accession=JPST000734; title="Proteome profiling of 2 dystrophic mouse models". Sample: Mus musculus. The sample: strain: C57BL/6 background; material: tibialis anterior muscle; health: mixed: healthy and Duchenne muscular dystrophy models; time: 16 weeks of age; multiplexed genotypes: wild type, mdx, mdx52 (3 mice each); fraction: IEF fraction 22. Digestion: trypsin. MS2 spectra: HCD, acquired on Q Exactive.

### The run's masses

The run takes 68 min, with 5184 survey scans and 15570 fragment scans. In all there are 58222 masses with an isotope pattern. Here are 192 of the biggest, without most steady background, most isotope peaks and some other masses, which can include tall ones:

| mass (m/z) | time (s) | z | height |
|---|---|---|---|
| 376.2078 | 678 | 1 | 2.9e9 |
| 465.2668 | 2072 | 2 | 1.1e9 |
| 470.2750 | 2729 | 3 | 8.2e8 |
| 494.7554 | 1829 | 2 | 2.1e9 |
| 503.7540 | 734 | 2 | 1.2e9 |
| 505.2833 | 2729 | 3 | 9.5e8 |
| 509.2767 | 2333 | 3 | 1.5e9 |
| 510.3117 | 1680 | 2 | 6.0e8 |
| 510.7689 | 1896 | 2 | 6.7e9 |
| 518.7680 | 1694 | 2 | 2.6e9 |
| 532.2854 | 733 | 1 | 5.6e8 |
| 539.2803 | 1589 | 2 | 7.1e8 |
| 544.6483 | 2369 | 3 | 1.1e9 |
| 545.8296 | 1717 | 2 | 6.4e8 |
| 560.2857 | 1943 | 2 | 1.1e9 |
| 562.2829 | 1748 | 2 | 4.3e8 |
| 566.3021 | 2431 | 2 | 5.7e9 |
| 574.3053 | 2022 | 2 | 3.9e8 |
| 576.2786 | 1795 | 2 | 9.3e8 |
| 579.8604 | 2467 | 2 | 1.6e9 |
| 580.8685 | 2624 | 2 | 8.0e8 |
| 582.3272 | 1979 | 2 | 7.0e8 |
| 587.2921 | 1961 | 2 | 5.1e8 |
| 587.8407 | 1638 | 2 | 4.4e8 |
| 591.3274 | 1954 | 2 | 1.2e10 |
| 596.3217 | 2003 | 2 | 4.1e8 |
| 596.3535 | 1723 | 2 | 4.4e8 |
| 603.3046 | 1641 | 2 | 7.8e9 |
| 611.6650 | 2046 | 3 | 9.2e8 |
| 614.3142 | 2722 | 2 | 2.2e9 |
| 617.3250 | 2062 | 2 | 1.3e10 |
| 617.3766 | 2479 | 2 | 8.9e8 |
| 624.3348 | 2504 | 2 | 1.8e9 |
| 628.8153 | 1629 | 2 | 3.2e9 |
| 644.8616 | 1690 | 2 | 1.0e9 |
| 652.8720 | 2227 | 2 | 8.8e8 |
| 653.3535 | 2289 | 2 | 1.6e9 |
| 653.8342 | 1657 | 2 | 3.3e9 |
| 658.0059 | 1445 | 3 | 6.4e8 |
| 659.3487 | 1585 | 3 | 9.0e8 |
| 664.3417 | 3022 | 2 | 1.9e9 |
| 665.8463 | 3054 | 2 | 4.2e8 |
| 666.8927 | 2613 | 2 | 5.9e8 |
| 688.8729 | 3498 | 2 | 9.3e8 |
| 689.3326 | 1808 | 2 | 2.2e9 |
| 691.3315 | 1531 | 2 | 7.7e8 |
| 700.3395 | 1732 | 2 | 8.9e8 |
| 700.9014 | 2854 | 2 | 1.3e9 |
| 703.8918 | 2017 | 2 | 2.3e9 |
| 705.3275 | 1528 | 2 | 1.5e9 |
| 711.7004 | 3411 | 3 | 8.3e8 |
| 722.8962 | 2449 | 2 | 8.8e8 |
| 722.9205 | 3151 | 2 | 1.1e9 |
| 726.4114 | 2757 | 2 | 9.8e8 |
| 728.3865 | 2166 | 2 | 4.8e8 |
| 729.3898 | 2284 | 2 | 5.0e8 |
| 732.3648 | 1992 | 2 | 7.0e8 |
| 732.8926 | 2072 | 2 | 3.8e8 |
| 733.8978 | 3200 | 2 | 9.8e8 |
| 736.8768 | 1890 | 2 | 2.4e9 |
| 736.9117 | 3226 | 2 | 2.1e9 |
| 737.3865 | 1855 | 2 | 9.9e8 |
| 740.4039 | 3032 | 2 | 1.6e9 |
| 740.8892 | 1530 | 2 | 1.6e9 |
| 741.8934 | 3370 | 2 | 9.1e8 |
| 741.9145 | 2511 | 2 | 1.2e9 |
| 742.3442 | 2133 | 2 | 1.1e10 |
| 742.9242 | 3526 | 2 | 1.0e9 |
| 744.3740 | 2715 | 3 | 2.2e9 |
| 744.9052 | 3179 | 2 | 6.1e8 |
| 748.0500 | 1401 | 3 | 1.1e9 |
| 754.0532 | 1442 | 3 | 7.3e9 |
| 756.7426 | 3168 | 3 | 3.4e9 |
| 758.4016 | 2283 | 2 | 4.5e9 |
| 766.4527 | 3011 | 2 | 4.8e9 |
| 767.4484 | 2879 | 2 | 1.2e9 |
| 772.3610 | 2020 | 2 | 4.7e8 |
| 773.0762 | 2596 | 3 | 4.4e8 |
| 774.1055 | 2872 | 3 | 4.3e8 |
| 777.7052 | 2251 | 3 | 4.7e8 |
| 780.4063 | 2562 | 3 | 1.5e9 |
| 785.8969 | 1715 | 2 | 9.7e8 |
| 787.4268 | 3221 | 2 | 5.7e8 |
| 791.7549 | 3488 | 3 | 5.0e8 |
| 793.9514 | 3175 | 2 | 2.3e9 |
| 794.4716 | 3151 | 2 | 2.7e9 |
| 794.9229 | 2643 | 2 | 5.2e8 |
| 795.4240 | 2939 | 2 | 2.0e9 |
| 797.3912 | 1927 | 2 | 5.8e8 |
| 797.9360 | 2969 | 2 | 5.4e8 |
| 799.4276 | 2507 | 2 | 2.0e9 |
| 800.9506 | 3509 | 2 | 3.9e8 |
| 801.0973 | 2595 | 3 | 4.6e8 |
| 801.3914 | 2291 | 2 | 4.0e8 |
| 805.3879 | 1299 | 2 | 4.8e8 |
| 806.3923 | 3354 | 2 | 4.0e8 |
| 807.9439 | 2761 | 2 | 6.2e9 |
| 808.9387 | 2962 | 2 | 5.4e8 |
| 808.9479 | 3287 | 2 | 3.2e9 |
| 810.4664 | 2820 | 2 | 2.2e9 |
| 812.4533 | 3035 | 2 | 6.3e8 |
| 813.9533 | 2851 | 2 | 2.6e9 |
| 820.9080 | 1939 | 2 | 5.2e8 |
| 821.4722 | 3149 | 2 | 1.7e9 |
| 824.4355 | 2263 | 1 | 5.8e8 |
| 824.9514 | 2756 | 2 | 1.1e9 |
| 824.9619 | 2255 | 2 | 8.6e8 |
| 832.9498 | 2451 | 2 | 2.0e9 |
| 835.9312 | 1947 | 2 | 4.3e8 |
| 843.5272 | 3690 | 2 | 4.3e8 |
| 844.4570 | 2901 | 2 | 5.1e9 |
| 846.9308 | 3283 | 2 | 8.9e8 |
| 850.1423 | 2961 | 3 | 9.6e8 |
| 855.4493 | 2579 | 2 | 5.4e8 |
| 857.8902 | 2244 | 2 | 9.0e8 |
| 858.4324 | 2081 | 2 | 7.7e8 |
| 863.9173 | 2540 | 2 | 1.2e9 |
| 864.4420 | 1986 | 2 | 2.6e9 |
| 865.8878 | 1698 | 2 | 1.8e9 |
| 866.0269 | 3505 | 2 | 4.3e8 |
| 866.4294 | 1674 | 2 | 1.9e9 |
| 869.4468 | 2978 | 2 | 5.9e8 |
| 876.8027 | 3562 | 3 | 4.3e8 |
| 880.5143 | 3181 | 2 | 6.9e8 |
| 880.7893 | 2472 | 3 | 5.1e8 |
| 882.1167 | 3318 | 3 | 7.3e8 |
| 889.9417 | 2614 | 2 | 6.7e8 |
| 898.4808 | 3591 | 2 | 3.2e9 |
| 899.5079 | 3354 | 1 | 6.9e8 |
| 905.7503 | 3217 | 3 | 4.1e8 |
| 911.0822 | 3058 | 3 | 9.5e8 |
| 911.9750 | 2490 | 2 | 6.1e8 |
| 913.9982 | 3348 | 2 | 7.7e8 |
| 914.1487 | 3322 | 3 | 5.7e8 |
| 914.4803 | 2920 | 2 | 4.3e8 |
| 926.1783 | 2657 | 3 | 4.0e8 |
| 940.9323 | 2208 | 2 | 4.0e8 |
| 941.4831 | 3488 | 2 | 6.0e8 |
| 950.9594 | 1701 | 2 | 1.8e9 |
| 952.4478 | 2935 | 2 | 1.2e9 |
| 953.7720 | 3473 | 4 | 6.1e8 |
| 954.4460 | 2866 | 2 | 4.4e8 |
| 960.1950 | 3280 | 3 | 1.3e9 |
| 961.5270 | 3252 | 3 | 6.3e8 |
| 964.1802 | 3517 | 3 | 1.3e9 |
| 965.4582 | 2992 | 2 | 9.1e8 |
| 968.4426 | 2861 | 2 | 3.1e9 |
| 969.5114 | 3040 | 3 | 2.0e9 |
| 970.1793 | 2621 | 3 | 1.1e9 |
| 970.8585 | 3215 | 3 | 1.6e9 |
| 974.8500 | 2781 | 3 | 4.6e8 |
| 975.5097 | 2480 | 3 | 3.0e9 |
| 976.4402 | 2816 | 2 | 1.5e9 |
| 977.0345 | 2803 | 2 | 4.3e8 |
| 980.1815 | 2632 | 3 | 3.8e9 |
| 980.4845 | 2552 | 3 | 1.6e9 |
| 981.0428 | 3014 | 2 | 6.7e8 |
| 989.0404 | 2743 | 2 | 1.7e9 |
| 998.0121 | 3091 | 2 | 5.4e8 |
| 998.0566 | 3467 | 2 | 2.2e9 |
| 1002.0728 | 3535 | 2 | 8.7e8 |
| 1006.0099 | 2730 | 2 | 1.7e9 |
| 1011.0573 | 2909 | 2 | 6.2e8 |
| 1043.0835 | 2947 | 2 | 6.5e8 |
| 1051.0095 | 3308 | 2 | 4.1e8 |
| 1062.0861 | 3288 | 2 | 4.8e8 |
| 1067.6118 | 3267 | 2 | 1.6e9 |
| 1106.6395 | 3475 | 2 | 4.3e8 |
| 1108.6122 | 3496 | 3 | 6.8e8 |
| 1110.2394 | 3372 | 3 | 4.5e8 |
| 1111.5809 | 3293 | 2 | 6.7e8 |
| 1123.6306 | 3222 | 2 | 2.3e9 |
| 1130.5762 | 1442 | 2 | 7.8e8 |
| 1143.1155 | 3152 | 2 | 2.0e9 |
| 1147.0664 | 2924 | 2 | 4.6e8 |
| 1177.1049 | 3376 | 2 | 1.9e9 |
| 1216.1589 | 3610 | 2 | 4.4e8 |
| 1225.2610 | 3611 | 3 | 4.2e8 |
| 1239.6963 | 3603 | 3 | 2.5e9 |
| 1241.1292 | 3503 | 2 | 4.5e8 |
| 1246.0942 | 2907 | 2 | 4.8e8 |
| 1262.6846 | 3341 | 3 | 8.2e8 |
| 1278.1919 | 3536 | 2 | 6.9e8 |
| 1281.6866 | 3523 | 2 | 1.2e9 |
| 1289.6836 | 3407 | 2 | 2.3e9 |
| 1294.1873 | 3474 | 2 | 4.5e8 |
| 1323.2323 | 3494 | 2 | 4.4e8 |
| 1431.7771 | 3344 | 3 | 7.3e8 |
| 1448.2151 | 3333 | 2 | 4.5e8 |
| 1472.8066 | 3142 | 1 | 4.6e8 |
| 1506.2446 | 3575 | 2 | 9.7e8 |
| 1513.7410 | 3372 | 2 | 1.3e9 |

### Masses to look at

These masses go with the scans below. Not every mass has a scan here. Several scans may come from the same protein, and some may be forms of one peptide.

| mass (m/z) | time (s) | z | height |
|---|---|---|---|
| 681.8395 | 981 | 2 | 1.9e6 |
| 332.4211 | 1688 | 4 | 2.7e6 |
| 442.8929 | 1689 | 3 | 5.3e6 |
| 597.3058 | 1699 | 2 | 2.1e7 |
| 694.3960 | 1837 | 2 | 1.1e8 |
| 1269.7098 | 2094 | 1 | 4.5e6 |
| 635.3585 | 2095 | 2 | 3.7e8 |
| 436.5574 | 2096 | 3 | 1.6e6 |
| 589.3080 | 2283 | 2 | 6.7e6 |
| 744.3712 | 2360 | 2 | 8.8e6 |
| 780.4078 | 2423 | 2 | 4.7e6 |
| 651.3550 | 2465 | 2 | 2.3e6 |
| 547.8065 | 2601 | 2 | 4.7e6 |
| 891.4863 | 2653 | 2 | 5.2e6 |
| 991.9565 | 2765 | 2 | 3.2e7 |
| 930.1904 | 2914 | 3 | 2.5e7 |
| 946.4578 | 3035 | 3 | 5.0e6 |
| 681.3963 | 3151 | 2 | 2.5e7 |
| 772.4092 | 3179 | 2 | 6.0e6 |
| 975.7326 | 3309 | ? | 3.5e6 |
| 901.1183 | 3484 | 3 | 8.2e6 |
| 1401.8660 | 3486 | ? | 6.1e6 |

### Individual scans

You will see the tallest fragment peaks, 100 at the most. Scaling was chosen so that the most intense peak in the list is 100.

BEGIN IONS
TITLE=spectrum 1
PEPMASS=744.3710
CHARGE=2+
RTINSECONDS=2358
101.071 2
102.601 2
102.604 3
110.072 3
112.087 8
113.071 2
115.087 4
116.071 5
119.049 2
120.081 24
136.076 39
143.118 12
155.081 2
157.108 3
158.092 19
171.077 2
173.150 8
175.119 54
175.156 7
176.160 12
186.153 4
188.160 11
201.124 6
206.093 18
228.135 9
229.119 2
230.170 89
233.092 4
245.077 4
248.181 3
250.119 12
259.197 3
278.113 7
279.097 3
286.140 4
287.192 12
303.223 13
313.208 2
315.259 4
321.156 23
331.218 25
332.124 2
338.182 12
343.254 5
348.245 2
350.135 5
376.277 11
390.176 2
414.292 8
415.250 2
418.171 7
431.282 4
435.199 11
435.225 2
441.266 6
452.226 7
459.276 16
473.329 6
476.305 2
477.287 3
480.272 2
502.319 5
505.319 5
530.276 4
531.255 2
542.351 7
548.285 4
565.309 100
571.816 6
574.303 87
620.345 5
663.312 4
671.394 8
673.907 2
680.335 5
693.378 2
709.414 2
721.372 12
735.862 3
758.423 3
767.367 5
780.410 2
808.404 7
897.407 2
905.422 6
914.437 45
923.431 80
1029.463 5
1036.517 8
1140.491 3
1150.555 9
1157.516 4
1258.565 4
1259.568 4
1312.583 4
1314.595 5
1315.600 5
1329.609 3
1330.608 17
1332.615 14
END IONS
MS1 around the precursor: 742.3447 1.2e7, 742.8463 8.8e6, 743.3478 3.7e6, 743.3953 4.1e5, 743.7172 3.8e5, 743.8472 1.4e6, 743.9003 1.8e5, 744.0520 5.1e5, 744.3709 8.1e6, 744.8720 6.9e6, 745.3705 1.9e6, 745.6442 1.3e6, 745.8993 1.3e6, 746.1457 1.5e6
Explained peaks:
m/z 175.119: y1
m/z 338.182: y2
m/z 452.226: y3
m/z 565.309: y4
m/z 680.335: y5
m/z 767.367: y6
m/z 914.437: y7
m/z 1029.463: y8
m/z 1157.516: y9
m/z 331.218: b1
m/z 459.276: b2
m/z 574.303: b3
m/z 721.372: b4
m/z 808.404: b5
m/z 923.431: b6
m/z 1036.517: b7
m/z 1150.555: b8
m/z 157.108: y1-18
m/z 158.092: y1-17
m/z 321.156: y2-17
m/z 435.199: y3-17
m/z 548.285: y4-17
m/z 663.312: y5-17
m/z 897.407: y7-17
m/z 1140.491: y9-17
m/z 441.266: b2-18
m/z 905.422: b6-18
m/z 303.223: a1
m/z 431.282: a2
m/z 693.378: a4
m/z 780.410: a5
m/z 735.862: precursor-17^2
m/z 201.124: internal DI-28
m/z 228.135: internal IN
m/z 229.119: internal DI
m/z 250.119: internal NY-28
m/z 278.113: internal NY
m/z 332.124: internal DFS-18
m/z 350.135: internal DFS
m/z 101.071: imm Q
m/z 112.087: imm R-17
m/z 120.081: imm F
m/z 136.076: imm Y
m/z 230.170: intact tag
First choice: (+229.16)-TQDFSDINYR
Est. probability: 0.99
Alternative assignments: none in contention

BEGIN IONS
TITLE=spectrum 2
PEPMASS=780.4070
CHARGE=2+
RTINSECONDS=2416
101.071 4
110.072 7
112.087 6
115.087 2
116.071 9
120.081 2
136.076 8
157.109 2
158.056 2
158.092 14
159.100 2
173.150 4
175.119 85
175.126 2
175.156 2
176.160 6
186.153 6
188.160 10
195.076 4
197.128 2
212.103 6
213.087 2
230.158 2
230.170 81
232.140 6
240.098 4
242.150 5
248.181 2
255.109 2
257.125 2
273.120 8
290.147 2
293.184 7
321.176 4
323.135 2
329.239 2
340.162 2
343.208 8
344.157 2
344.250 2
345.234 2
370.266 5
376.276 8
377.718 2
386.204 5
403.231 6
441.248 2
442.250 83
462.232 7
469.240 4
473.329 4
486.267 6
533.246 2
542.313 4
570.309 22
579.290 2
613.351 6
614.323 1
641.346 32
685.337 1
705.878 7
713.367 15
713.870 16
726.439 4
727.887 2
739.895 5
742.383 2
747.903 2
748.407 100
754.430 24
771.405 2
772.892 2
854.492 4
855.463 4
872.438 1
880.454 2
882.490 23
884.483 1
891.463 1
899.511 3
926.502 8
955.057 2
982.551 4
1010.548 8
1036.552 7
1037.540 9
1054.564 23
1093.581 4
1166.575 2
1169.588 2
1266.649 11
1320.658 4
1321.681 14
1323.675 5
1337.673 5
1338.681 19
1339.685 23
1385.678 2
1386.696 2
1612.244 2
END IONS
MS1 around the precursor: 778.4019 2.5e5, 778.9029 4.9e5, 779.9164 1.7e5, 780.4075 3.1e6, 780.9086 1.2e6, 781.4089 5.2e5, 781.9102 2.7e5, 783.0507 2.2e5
Explained peaks:
m/z 175.119: y1
m/z 290.147: y2
m/z 403.231: y3
m/z 442.250: b2
m/z 570.309: b3
m/z 641.346: b4
m/z 754.430: b5
m/z 882.490: b6
m/z 1010.548: b7
m/z 157.109: y1-18
m/z 158.092: y1-17
m/z 273.120: y2-17
m/z 386.204: y3-17
m/z 486.267: y4-64
m/z 614.323: y5-64
m/z 742.383: y6-64
m/z 855.463: y7-64
m/z 926.502: y8-64
m/z 1054.564: y9-64
m/z 1169.588: y10-64
m/z 1093.581: b8-64
m/z 542.313: a3
m/z 613.351: a4
m/z 726.439: a5
m/z 854.492: a6
m/z 982.551: a7
m/z 748.407: precursor-64^2
m/z 771.405: precursor-18^2
m/z 441.248: internal QALQ
m/z 101.071: imm Q
m/z 112.087: imm R-17
m/z 230.170: intact tag
First choice: (+229.16)-PDQALQQM(+15.99)LDR
Est. probability: 0.99
Alternative assignments: none in contention

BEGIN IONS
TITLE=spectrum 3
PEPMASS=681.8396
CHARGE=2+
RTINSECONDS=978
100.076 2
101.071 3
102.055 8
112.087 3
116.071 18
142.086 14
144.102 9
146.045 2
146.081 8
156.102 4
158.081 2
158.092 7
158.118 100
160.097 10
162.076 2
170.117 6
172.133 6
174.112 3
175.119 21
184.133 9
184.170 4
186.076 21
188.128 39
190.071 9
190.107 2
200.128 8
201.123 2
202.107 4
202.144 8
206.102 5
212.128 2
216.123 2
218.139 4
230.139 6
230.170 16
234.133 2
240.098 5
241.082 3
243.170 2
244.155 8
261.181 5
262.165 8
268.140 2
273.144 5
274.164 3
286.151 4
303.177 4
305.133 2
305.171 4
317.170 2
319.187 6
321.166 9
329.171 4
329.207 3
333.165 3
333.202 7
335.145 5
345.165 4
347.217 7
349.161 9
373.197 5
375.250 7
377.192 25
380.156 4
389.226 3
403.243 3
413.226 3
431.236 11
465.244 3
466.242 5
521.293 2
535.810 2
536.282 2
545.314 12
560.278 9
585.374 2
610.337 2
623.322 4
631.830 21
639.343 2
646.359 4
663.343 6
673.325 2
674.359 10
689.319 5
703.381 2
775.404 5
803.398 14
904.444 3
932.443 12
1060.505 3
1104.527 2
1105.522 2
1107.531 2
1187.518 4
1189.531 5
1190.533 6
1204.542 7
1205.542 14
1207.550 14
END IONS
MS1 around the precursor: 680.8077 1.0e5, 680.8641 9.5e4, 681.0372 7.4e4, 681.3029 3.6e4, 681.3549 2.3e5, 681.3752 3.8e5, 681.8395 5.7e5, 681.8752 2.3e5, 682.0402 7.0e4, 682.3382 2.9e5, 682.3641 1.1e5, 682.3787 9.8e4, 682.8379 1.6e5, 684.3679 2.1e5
Explained peaks:
m/z 175.119: y1
m/z 303.177: y2
m/z 431.236: y3
m/z 560.278: y4
m/z 689.319: y5
m/z 345.165: y5^2
m/z 545.314: b2
m/z 674.359: b3
m/z 803.398: b4
m/z 932.443: b5
m/z 1060.505: b6
m/z 158.092: y1-17
m/z 286.151: y2-17
m/z 413.226: y3-18
m/z 646.359: a3
m/z 775.404: a4
m/z 904.444: a5
m/z 673.325: precursor-17^2
m/z 101.071: imm Q
m/z 102.055: imm E
m/z 112.087: imm R-17
m/z 230.170: intact tag
First choice: (+229.16)-SK(+100.02)EEEQQR
Est. probability: 0.90
Alternative assignments: none in contention

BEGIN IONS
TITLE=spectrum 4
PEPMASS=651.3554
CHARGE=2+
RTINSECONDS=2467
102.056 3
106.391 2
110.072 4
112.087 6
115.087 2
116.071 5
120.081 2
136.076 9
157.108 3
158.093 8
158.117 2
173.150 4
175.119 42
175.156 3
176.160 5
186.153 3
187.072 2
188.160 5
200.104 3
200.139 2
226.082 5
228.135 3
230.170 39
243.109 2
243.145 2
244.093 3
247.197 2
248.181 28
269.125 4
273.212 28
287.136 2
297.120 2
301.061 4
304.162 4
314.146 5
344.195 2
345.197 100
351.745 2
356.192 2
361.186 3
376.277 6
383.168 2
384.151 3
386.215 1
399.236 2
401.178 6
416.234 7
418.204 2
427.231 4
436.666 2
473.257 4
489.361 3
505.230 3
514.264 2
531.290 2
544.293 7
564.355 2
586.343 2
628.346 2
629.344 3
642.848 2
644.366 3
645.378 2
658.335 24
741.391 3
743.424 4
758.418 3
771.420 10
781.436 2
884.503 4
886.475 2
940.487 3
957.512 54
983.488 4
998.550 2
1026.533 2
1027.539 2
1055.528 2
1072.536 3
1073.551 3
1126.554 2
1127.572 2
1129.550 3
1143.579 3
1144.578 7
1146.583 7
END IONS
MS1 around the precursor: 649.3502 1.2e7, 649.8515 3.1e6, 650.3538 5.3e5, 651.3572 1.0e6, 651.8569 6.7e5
Explained peaks:
m/z 175.119: y1
m/z 304.162: y2
m/z 418.204: y3
m/z 531.290: y4
m/z 758.418: y6
m/z 886.475: y7
m/z 957.512: y8
m/z 345.197: b1
m/z 416.234: b2
m/z 544.293: b3
m/z 658.335: b4
m/z 771.420: b5
m/z 884.503: b6
m/z 998.550: b7
m/z 157.108: y1-18
m/z 158.093: y1-17
m/z 287.136: y2-17
m/z 401.178: y3-17
m/z 514.264: y4-17
m/z 741.391: y6-17
m/z 940.487: y8-17
m/z 743.424: a5
m/z 200.104: internal AQ
m/z 200.139: internal NL-28
m/z 226.082: internal NE-18
m/z 228.135: internal NL
m/z 243.109: internal QN
m/z 244.093: internal NE
m/z 314.146: internal AQN
m/z 356.192: internal QNL
m/z 427.231: internal AQNL
m/z 102.056: imm E
m/z 112.087: imm R-17
m/z 230.170: intact tag
First choice: (+229.16)-N(+0.98)AQNLLNER
Est. probability: 0.99
Alternative assignments: none in contention

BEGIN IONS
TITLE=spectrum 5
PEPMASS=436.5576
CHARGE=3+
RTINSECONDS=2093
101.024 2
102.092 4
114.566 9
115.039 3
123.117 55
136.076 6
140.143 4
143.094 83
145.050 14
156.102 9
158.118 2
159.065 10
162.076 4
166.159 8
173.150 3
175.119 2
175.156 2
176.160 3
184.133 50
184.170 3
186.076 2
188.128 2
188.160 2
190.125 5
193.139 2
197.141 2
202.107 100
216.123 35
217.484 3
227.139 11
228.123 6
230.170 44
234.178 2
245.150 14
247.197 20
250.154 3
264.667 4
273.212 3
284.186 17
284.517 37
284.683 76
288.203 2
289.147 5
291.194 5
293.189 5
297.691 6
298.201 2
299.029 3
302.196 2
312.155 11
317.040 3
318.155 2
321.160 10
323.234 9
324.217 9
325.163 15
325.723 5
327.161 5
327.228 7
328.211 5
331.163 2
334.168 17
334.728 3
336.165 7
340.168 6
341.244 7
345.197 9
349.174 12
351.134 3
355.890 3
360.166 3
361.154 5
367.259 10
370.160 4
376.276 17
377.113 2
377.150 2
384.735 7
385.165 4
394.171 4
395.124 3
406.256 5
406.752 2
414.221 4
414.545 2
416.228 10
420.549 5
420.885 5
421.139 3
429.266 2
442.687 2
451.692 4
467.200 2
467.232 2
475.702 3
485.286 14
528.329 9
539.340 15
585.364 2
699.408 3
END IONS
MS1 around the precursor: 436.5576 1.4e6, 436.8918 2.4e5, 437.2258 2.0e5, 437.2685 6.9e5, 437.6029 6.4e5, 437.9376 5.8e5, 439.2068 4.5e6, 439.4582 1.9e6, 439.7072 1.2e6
Explained peaks: none made
First choice: unassigned

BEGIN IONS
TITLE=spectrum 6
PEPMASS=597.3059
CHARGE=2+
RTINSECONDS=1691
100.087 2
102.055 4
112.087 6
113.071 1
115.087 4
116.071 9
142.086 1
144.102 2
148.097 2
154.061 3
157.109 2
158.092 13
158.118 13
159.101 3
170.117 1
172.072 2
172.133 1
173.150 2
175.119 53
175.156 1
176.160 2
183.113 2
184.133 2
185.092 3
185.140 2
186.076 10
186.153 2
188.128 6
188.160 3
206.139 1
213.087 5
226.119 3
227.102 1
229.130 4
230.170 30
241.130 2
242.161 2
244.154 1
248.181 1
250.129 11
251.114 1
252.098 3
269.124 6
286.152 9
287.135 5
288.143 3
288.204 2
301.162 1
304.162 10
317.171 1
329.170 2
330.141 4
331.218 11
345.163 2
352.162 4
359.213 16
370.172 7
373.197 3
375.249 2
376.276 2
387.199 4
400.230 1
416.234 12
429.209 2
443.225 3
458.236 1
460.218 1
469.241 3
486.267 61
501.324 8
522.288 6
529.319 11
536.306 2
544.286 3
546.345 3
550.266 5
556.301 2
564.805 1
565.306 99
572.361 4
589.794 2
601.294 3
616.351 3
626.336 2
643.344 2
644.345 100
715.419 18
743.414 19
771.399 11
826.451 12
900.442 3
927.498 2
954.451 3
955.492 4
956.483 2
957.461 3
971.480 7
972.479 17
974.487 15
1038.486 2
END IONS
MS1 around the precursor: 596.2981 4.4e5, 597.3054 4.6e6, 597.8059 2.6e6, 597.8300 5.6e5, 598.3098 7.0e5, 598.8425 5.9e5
Explained peaks:
m/z 175.119: y1
m/z 304.162: y2
m/z 550.266: y4
m/z 359.213: b1
m/z 416.234: b2
m/z 529.319: b3
m/z 644.345: b4
m/z 743.414: b5
m/z 157.109: y1-18
m/z 158.092: y1-17
m/z 286.152: y2-18
m/z 287.135: y2-17
m/z 387.199: y3-64
m/z 486.267: y4-64
m/z 601.294: y5-64
m/z 771.399: y7-64
m/z 626.336: b4-18
m/z 826.451: b6-64
m/z 955.492: b7-64
m/z 331.218: a1
m/z 501.324: a3
m/z 616.351: a4
m/z 715.419: a5
m/z 565.306: precursor-64^2
m/z 102.055: imm E
m/z 112.087: imm R-17
m/z 230.170: intact tag
First choice: (+229.16)-EGLDVM(+15.99)ER
Est. probability: 0.99
Alternative assignments: none in contention

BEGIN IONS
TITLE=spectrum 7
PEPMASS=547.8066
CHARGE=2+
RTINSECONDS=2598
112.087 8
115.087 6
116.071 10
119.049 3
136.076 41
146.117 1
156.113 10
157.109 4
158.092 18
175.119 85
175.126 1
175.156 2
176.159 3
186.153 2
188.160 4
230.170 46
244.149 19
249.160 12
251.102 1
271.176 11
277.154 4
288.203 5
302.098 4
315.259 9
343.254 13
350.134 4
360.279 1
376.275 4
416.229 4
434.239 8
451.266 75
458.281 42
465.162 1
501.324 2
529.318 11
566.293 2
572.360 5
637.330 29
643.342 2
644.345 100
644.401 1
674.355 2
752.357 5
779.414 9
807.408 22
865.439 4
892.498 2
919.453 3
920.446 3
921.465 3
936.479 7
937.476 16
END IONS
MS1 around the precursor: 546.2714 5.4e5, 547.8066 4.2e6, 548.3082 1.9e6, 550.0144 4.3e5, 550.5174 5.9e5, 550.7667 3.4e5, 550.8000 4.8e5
Explained peaks:
m/z 175.119: y1
m/z 288.203: y2
m/z 451.266: y3
m/z 566.293: y4
m/z 637.330: y5
m/z 752.357: y6
m/z 343.254: b1
m/z 458.281: b2
m/z 529.318: b3
m/z 644.345: b4
m/z 807.408: b5
m/z 157.109: y1-18
m/z 158.092: y1-17
m/z 271.176: y2-17
m/z 434.239: y3-17
m/z 315.259: a1
m/z 501.324: a3
m/z 779.414: a5
m/z 249.160: internal YL-28
m/z 277.154: internal YL
m/z 302.098: internal DAD
m/z 350.134: internal ADY
m/z 465.162: internal DADY
m/z 112.087: imm R-17
m/z 136.076: imm Y
m/z 230.170: intact tag
First choice: (+229.16)-LDADYLR
Est. probability: 0.99
Alternative assignments: none in contention

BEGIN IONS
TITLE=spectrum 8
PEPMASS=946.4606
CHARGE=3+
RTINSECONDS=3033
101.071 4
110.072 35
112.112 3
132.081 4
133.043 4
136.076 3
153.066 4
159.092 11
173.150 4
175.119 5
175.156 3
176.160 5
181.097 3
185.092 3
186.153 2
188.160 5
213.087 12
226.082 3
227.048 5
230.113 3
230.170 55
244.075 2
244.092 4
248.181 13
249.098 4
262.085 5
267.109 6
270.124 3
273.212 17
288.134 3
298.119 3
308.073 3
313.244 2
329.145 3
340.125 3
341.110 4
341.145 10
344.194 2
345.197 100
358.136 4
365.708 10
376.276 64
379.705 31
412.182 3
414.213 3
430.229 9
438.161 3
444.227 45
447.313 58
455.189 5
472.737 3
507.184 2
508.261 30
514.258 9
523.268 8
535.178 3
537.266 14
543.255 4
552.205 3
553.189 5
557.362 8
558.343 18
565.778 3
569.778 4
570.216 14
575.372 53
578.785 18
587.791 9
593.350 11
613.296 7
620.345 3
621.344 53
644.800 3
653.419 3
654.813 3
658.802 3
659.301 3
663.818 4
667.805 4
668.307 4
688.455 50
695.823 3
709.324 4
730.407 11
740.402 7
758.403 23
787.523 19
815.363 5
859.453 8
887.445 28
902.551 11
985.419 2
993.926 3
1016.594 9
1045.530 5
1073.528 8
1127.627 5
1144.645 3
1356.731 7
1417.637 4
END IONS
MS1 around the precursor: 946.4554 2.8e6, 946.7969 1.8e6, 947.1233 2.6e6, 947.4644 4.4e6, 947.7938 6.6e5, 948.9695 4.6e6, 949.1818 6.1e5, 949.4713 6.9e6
Explained peaks:
m/z 376.276: y1
m/z 447.313: y2
m/z 575.372: y3
m/z 688.455: y4
m/z 787.523: y5
m/z 902.551: y6
m/z 1016.594: y7
m/z 1144.645: y8
m/z 1356.731: y10
m/z 345.197: b1
m/z 508.261: b2
m/z 621.344: b3
m/z 758.403: b4
m/z 379.705: b4^2
m/z 887.445: b5
m/z 444.227: b5^2
m/z 1073.528: b6
m/z 537.266: b6^2
m/z 587.791: b7^2
m/z 667.805: b8^2
m/z 557.362: y3-18
m/z 558.343: y3-17
m/z 1127.627: y8-17
m/z 578.785: b7-18^2
m/z 658.802: b8-18^2
m/z 1417.637: b9-64
m/z 593.350: a3
m/z 730.407: a4
m/z 859.453: a5
m/z 1045.530: a6
m/z 185.092: internal PD-28
m/z 213.087: internal PD
m/z 244.075: internal TC(+57.02)-18
m/z 244.092: internal DQ
m/z 249.098: internal HE-18
m/z 262.085: internal TC(+57.02)
m/z 267.109: internal HE
m/z 270.124: internal WT-18
m/z 288.134: internal WT
m/z 308.073: internal C(+57.02)M(+15.99)
m/z 329.145: internal NDV
m/z 341.145: internal PDQ
m/z 358.136: internal DQN
m/z 414.213: internal YLH
m/z 455.189: internal PDQN
m/z 543.255: internal YLHE
m/z 570.216: internal PDQND
m/z 101.071: imm Q
m/z 110.072: imm H
m/z 133.043: imm C(cam)
m/z 136.076: imm Y
m/z 159.092: imm W
m/z 230.170: intact tag
m/z 659.301: b8-18^2 13C
m/z 668.307: b8^2 13C
First choice: (+229.16)-N(+0.98)YLHEWTC(+57.02)M(+15.99)PDQNDVIQAK(+229.16)
Est. probability: 0.99
Alternative assignments: none in contention

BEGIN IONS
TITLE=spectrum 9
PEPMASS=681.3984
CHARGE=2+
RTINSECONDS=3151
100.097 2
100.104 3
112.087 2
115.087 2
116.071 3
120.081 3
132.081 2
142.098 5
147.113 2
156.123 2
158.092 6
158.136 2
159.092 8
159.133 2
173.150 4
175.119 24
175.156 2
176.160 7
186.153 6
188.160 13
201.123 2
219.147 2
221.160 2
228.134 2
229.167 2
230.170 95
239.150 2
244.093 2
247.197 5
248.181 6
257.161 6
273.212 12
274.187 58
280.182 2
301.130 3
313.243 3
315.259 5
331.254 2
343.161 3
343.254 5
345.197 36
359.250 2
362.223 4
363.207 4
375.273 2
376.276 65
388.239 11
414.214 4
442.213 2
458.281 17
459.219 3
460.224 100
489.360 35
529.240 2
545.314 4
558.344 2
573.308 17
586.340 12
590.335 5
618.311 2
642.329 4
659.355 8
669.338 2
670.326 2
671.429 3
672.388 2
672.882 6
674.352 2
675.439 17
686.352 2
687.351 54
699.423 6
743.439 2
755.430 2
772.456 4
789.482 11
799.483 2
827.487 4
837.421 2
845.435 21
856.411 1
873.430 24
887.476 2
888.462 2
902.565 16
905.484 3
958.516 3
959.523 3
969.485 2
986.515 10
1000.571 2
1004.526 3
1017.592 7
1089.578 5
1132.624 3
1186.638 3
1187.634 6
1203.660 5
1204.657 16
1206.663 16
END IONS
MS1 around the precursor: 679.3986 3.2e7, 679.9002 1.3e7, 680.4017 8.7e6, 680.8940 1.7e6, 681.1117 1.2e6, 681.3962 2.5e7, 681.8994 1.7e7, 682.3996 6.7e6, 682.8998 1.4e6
Explained peaks:
m/z 376.276: y1
m/z 489.360: y2
m/z 675.439: y3
m/z 789.482: y4
m/z 902.565: y5
m/z 1017.592: y6
m/z 345.197: b1
m/z 460.224: b2
m/z 573.308: b3
m/z 687.351: b4
m/z 873.430: b5
m/z 986.515: b6
m/z 359.250: y1-17
m/z 772.456: y4-17
m/z 1000.571: y6-17
m/z 442.213: b2-18
m/z 669.338: b4-18
m/z 670.326: b4-17
m/z 856.411: b5-17
m/z 969.485: b6-17
m/z 545.314: a3
m/z 659.355: a4
m/z 845.435: a5
m/z 958.516: a6
m/z 672.388: precursor-18^2
m/z 672.882: precursor-17^2
m/z 228.134: internal LN
m/z 301.130: internal NW
m/z 343.161: internal DLN
m/z 414.214: internal LNW
m/z 529.240: internal DLNW
m/z 159.092: imm W
m/z 230.170: intact tag
m/z 959.523: a6 13C
First choice: (+229.16)-DDLNWLK(+229.16)
Est. probability: 0.99
Alternative assignments: none in contention

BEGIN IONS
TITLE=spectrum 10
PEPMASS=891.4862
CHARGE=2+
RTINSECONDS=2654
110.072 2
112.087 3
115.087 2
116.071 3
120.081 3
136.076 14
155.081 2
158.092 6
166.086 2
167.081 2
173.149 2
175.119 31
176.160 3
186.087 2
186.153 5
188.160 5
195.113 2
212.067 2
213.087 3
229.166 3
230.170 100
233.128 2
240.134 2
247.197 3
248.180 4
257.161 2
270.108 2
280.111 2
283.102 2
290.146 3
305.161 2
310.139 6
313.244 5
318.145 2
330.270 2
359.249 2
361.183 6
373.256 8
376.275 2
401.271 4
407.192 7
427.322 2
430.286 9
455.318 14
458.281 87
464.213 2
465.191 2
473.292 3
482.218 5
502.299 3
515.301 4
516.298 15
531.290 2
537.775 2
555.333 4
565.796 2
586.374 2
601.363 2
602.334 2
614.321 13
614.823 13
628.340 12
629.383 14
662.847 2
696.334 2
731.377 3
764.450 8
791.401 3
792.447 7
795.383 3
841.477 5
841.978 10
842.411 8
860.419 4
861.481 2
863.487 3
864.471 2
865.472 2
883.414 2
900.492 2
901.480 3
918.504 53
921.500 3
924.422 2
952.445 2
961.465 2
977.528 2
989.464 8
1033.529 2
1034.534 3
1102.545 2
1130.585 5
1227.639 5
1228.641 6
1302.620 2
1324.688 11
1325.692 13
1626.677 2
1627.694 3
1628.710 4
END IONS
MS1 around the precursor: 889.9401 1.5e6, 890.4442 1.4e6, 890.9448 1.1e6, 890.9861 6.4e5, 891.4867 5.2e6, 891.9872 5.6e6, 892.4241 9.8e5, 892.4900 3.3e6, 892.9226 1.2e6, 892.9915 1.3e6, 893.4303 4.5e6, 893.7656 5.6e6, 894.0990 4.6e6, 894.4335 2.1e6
Explained peaks:
m/z 175.119: y1
m/z 373.256: y3
m/z 502.299: y4
m/z 601.363: y5
m/z 861.481: y7
m/z 918.504: y8
m/z 1033.529: y9
m/z 1130.585: y10
m/z 565.796: y10^2
m/z 1227.639: y11
m/z 614.321: y11^2
m/z 1324.688: y12
m/z 662.847: y12^2
m/z 458.281: b1
m/z 555.333: b2
m/z 864.471: b5
m/z 158.092: y1-17
m/z 257.161: y2-17
m/z 900.492: y8-18
m/z 901.480: y8-17
m/z 430.286: a1
m/z 155.081: internal GP
m/z 195.113: internal PP
m/z 213.087: internal PD
m/z 270.108: internal PDG
m/z 310.139: internal PPD
m/z 318.145: internal GPY
m/z 407.192: internal PPPD
m/z 464.213: internal PPPDG
m/z 112.087: imm R-17
m/z 136.076: imm Y
m/z 230.170: intact tag
m/z 614.823: y11^2 13C
m/z 865.472: b5 13C
m/z 1034.534: y9 13C
m/z 1228.641: y11 13C
m/z 1325.692: y12 13C
First choice: (+229.16)-K(+100.02)PPPDGPYVEVVR
Est. probability: 0.90
Alternative assignments: none in contention

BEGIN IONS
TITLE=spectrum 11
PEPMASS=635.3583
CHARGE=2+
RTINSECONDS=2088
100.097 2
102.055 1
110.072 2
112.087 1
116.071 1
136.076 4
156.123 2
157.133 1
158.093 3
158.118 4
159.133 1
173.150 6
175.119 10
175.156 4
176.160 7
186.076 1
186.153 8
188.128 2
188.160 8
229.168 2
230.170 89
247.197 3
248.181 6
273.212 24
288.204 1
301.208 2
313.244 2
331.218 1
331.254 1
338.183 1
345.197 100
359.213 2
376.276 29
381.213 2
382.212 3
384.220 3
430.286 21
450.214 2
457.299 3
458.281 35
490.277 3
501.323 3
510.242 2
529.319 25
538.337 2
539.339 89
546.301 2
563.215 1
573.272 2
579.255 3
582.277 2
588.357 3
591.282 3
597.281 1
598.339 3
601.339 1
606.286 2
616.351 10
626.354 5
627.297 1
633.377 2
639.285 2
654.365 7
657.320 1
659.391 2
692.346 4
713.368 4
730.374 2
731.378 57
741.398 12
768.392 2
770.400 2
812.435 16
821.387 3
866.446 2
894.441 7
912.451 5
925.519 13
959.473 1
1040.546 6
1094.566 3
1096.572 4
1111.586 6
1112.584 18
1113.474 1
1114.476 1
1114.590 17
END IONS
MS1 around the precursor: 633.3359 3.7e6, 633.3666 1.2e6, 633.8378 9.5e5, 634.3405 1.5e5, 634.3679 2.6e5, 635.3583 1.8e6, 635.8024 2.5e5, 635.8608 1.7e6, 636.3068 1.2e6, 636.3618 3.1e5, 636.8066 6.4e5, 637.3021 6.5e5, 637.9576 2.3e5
Explained peaks:
m/z 376.276: y1
m/z 539.339: y2
m/z 654.365: y3
m/z 741.398: y4
m/z 812.435: y5
m/z 925.519: y6
m/z 345.197: b1
m/z 458.281: b2
m/z 529.319: b3
m/z 616.351: b4
m/z 731.378: b5
m/z 894.441: b6
m/z 598.339: b4-18
m/z 713.368: b5-18
m/z 430.286: a2
m/z 501.323: a3
m/z 588.357: a4
m/z 866.446: a6
m/z 626.354: precursor-18^2
m/z 136.076: imm Y
m/z 230.170: intact tag
First choice: (+229.16)-DIASDYK(+229.16)
Est. probability: 0.99
Alternative assignments: none in contention
Another precursor seems to contribute: (+229.16)-AFEDEMSGR, charge 2, m/z 635.80; its peaks: y1 175.119, y4 450.214, y5 579.255, b4 692.346, b5 821.387

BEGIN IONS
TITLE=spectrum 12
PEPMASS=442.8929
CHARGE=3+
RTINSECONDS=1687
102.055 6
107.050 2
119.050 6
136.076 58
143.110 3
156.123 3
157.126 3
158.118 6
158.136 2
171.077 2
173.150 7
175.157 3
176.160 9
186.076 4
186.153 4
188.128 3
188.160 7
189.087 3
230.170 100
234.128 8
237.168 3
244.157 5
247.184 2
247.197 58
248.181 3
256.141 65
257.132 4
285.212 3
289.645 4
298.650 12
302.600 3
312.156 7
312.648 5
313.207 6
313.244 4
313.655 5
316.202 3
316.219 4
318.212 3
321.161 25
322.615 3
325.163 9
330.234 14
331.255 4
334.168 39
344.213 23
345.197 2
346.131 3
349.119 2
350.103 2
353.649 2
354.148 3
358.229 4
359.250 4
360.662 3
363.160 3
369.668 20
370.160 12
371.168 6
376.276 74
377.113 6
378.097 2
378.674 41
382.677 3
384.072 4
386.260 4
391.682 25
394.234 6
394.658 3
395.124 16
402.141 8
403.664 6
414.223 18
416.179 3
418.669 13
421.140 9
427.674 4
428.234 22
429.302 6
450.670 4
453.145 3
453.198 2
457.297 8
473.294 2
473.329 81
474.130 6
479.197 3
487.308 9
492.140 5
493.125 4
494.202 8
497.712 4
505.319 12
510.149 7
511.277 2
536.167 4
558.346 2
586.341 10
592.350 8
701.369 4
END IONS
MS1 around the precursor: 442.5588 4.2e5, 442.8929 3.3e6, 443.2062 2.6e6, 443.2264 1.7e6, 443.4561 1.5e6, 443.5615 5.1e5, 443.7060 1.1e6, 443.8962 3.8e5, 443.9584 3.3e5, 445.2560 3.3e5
Explained peaks:
m/z 376.276: y1
m/z 473.329: y2
m/z 237.168: y2^2
m/z 313.655: y3^2
m/z 371.168: y4^2
m/z 344.213: b1
m/z 457.297: b2
m/z 586.341: b3
m/z 701.369: b4
m/z 359.250: y1-17
m/z 316.219: a1
m/z 429.302: a2
m/z 558.346: a3
m/z 102.055: imm E
m/z 230.170: intact tag
First choice: (+229.16)-NIEDDPK(+229.16), carrying a calcium ion in place of two protons (+37.947 Da) at an undetermined site
Est. probability: 0.90
Alternative assignments: none in contention

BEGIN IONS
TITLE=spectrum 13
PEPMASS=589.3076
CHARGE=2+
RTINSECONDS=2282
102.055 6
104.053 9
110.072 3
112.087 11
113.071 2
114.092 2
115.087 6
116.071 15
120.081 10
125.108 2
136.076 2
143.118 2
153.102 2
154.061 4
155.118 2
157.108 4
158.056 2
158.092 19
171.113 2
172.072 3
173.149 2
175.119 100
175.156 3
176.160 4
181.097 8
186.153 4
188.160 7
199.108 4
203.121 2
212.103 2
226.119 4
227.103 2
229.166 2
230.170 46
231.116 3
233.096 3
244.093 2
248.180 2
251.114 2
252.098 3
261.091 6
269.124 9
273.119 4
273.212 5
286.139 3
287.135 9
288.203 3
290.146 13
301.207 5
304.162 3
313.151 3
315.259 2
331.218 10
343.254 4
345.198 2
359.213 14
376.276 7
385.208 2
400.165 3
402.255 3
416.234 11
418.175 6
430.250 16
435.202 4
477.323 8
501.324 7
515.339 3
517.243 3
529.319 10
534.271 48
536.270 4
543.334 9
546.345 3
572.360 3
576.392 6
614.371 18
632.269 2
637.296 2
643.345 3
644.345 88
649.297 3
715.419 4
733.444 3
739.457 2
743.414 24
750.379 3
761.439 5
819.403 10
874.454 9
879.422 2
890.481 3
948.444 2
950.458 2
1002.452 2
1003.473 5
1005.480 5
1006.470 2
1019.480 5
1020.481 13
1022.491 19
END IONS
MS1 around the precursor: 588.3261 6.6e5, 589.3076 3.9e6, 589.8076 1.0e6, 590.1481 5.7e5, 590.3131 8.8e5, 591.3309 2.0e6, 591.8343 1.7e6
Against scan 6, this peptide measures about 16.00 Da lighter. Shared peaks include that scan's b1, b2, b3, b4, b5, y1 and y2. Shifted by that mass: that scan's y4 to 534.271.
Explained peaks:
m/z 175.119: y1
m/z 304.162: y2
m/z 435.202: y3
m/z 534.271: y4
m/z 649.297: y5
m/z 819.403: y7
m/z 359.213: b1
m/z 416.234: b2
m/z 529.319: b3
m/z 644.345: b4
m/z 743.414: b5
m/z 874.454: b6
m/z 157.108: y1-18
m/z 158.092: y1-17
m/z 287.135: y2-17
m/z 418.175: y3-17
m/z 517.243: y4-17
m/z 632.269: y5-17
m/z 331.218: a1
m/z 501.324: a3
m/z 715.419: a5
m/z 143.118: internal GL-28
m/z 171.113: internal GL
m/z 203.121: internal VM-28
m/z 231.116: internal VM
m/z 233.096: internal ME-28
m/z 261.091: internal ME
m/z 286.139: internal GLD
m/z 385.208: internal GLDV
m/z 102.055: imm E
m/z 104.053: imm M
m/z 112.087: imm R-17
m/z 230.170: intact tag
First choice: (+229.16)-EGLDVMER
Est. probability: 0.99
Alternative assignments: none in contention

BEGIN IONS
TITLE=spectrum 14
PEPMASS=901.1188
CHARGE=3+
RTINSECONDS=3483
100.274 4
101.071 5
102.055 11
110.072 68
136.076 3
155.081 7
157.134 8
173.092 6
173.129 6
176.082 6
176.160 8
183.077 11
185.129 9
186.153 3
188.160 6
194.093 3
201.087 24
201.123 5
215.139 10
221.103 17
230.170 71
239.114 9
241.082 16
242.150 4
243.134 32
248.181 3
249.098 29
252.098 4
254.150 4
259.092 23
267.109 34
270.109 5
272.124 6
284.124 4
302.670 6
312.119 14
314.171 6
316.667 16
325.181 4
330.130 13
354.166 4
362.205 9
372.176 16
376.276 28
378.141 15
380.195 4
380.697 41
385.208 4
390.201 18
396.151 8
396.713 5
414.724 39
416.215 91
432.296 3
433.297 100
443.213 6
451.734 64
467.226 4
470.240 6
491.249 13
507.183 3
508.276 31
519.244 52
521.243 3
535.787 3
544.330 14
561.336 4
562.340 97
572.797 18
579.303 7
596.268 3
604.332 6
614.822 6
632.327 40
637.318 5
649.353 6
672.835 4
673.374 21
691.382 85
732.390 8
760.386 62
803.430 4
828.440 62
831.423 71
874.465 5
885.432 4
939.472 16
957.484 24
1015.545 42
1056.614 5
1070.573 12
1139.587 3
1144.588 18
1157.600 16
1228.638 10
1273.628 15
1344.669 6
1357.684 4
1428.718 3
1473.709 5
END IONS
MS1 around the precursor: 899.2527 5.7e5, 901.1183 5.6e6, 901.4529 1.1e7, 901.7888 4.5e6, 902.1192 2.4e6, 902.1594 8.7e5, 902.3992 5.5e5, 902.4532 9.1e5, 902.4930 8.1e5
Explained peaks:
m/z 376.276: y1
m/z 433.297: y2
m/z 562.340: y3
m/z 691.382: y4
m/z 828.440: y5
m/z 414.724: y5^2
m/z 957.484: y6
m/z 1070.573: y7
m/z 535.787: y7^2
m/z 1157.600: y8
m/z 579.303: y8^2
m/z 1228.638: y9
m/z 614.822: y9^2
m/z 1357.684: y10
m/z 1428.718: y11
m/z 390.201: b1
m/z 519.244: b2
m/z 632.327: b3
m/z 760.386: b4
m/z 831.423: b5
m/z 1015.545: b7
m/z 1144.588: b8
m/z 1273.628: b9
m/z 1344.669: b10
m/z 1473.709: b11
m/z 544.330: y3-18
m/z 673.374: y4-18
m/z 939.472: y6-18
m/z 470.240: y6-18^2
m/z 1139.587: y8-18
m/z 885.432: b6-17
m/z 362.205: a1
m/z 491.249: a2
m/z 604.332: a3
m/z 732.390: a4
m/z 803.430: a5
m/z 157.134: internal AL-28
m/z 173.092: internal EA-28
m/z 173.129: internal SL-28
m/z 183.077: internal EA-18
m/z 185.129: internal AL
m/z 201.087: internal EA
m/z 201.123: internal SL
m/z 215.139: internal EL-28
m/z 239.114: internal EH-28
m/z 241.082: internal EE-18
m/z 242.150: internal LQ
m/z 243.134: internal EL
m/z 249.098: internal EH-18
m/z 259.092: internal EE
m/z 267.109: internal EH
m/z 272.124: internal AEA
m/z 312.119: internal EEA-18
m/z 314.171: internal ALE
m/z 330.130: internal EEA
m/z 354.166: internal LEE-18
m/z 372.176: internal LEE
m/z 378.141: internal EHE-18
m/z 380.195: internal LEH
m/z 385.208: internal AALE
m/z 396.151: internal EHE
m/z 443.213: internal ALEE
m/z 467.226: internal SLEH
m/z 101.071: imm Q
m/z 102.055: imm E
m/z 110.072: imm H
m/z 230.170: intact tag
First choice: (+229.16)-C(+57.02)ELQAALEEAEASLEHEEGK(+229.16)
Est. probability: 0.50
Alternative assignments: (+229.16)-C(+57.02)EIQAALEEAEASLEHEEGK(+229.16), 0.50
The I/L forms fit the peaks equally well.

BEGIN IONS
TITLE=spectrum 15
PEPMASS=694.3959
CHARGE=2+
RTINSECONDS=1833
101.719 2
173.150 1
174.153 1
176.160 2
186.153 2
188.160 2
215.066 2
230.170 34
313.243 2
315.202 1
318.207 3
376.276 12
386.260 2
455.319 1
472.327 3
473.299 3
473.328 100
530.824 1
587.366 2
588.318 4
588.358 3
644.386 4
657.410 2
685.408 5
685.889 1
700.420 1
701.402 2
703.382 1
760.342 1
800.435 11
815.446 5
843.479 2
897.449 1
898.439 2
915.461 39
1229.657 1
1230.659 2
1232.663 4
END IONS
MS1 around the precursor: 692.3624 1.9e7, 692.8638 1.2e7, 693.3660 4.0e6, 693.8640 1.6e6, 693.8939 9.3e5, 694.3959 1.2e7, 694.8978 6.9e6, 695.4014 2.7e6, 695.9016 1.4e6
Explained peaks:
m/z 376.276: y1
m/z 473.328: y2
m/z 588.358: y3
m/z 703.382: y4
m/z 685.408: b3
m/z 800.435: b4
m/z 915.461: b5
m/z 455.319: y2-18
m/z 897.449: b5-18
m/z 898.439: b5-17
m/z 657.410: a3
m/z 685.889: precursor-17^2
m/z 230.170: intact tag
First choice: (+229.16)-NIK(+100.02)DDPK(+229.16)
Est. probability: 0.90
Alternative assignments: none in contention

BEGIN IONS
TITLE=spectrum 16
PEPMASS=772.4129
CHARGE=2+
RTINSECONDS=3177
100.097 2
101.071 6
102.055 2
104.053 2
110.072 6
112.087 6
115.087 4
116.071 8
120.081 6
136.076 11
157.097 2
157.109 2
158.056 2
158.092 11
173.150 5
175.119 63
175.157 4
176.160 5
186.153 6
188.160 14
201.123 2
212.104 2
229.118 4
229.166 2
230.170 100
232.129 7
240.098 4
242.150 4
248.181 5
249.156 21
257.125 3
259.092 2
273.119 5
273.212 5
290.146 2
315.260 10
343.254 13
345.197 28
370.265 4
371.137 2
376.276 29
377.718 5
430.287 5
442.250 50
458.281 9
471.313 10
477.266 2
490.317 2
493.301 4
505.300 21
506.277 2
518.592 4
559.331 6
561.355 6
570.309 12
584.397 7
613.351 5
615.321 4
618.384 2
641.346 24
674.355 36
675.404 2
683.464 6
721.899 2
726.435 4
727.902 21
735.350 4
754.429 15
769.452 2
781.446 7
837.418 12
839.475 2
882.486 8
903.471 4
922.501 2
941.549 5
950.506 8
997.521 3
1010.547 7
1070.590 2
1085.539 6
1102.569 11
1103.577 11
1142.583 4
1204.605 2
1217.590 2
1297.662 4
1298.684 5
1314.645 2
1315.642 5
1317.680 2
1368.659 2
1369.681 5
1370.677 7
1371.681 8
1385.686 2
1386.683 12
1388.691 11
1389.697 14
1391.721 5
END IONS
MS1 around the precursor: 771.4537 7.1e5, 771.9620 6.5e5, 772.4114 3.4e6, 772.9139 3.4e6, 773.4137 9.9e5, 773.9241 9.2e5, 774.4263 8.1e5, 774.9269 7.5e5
Compared with scan 2, this peptide measures about 15.99 Da lighter. Recurring here: that scan's b2, b3, b4, b5, b6, b7, y1 and y2.
Explained peaks:
m/z 175.119: y1
m/z 290.146: y2
m/z 903.471: y7
m/z 1102.569: y9
m/z 1217.590: y10
m/z 442.250: b2
m/z 570.309: b3
m/z 641.346: b4
m/z 754.429: b5
m/z 882.486: b6
m/z 1010.547: b7
m/z 157.109: y1-18
m/z 158.092: y1-17
m/z 273.119: y2-17
m/z 1085.539: y9-17
m/z 613.351: a4
m/z 726.435: a5
m/z 101.071: imm Q
m/z 104.053: imm M
m/z 112.087: imm R-17
m/z 230.170: intact tag
m/z 1103.577: y9 13C
First choice: (+229.16)-PDQALQQMLDR
Est. probability: 0.99
Alternative assignments: none in contention

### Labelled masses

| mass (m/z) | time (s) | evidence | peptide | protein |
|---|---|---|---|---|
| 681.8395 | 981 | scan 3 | (+229.16)-SK(+100.02)EEEQQR | Myh2 (or a close relative) |
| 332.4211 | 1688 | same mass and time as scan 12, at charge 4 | (+229.16)-NIEDDPK(+229.16) and a calcium ion in place of two protons (+37.947 Da), position not fixed by the fragments | Neb |
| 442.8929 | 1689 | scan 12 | (+229.16)-NIEDDPK(+229.16) with a calcium ion in place of two protons (+37.947 Da); the site is not settled | Neb |
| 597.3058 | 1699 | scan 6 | (+229.16)-EGLDVM(+15.99)ER | Marchf5 |
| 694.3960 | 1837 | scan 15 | (+229.16)-NIK(+100.02)DDPK(+229.16) | Neb |
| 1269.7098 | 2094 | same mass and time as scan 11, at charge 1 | (+229.16)-DIASDYK(+229.16) | Neb |
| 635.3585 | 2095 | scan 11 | (+229.16)-DIASDYK(+229.16) | Neb |
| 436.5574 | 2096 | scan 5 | no label | - |
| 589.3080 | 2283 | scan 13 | (+229.16)-EGLDVMER | Marchf5 |
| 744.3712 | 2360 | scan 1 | (+229.16)-TQDFSDINYR | Neb |
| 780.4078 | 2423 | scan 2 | (+229.16)-PDQALQQM(+15.99)LDR | Marchf5 |
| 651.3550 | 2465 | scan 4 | (+229.16)-N(+0.98)AQNLLNER | Neb |
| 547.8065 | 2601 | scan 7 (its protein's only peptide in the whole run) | (+229.16)-LDADYLR | Arap1 (rests on one peptide) |
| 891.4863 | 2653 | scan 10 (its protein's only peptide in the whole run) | (+229.16)-K(+100.02)PPPDGPYVEVVR | Gsta4 (rests on one peptide) |
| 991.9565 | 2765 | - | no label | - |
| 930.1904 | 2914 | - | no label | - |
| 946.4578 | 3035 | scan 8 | (+229.16)-N(+0.98)YLHEWTC(+57.02)M(+15.99)PDQNDVIQAK(+229.16) | Neb |
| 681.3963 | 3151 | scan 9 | (+229.16)-DDLNWLK(+229.16) | Neb |
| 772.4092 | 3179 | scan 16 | (+229.16)-PDQALQQMLDR | Marchf5 |
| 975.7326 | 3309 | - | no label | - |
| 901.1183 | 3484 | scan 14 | (+229.16)-C(+57.02)ELQAALEEAEASLEHEEGK(+229.16) (I or L uncertain) | Myh2 (or a close relative) |
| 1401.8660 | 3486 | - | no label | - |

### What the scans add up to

- Scans 1, 4, 8, 9, 11, 12 and 15: 7 peptides of Nebulin (Neb, A0A571BF58). These scans cover residues 1808-1814, 2562-2568, 3291-3297, 4376-4384, 4807-4825, 5325-5331 and 7317-7326 of its 7523 residues.
- Scans 2, 6, 13 and 16: 2 peptides of E3 ubiquitin-protein ligase MARCHF5 (Marchf5, Q3KNM2). These scans cover residues 2-12 and 129-136 of its 278 residues.
- Scans 3 and 14: 2 peptides of Myosin-2 (Myh2, G3UW82). These scans cover residues 1268-1275 and 1545-1564 of its 1942 residues. Each could also come from a close relative.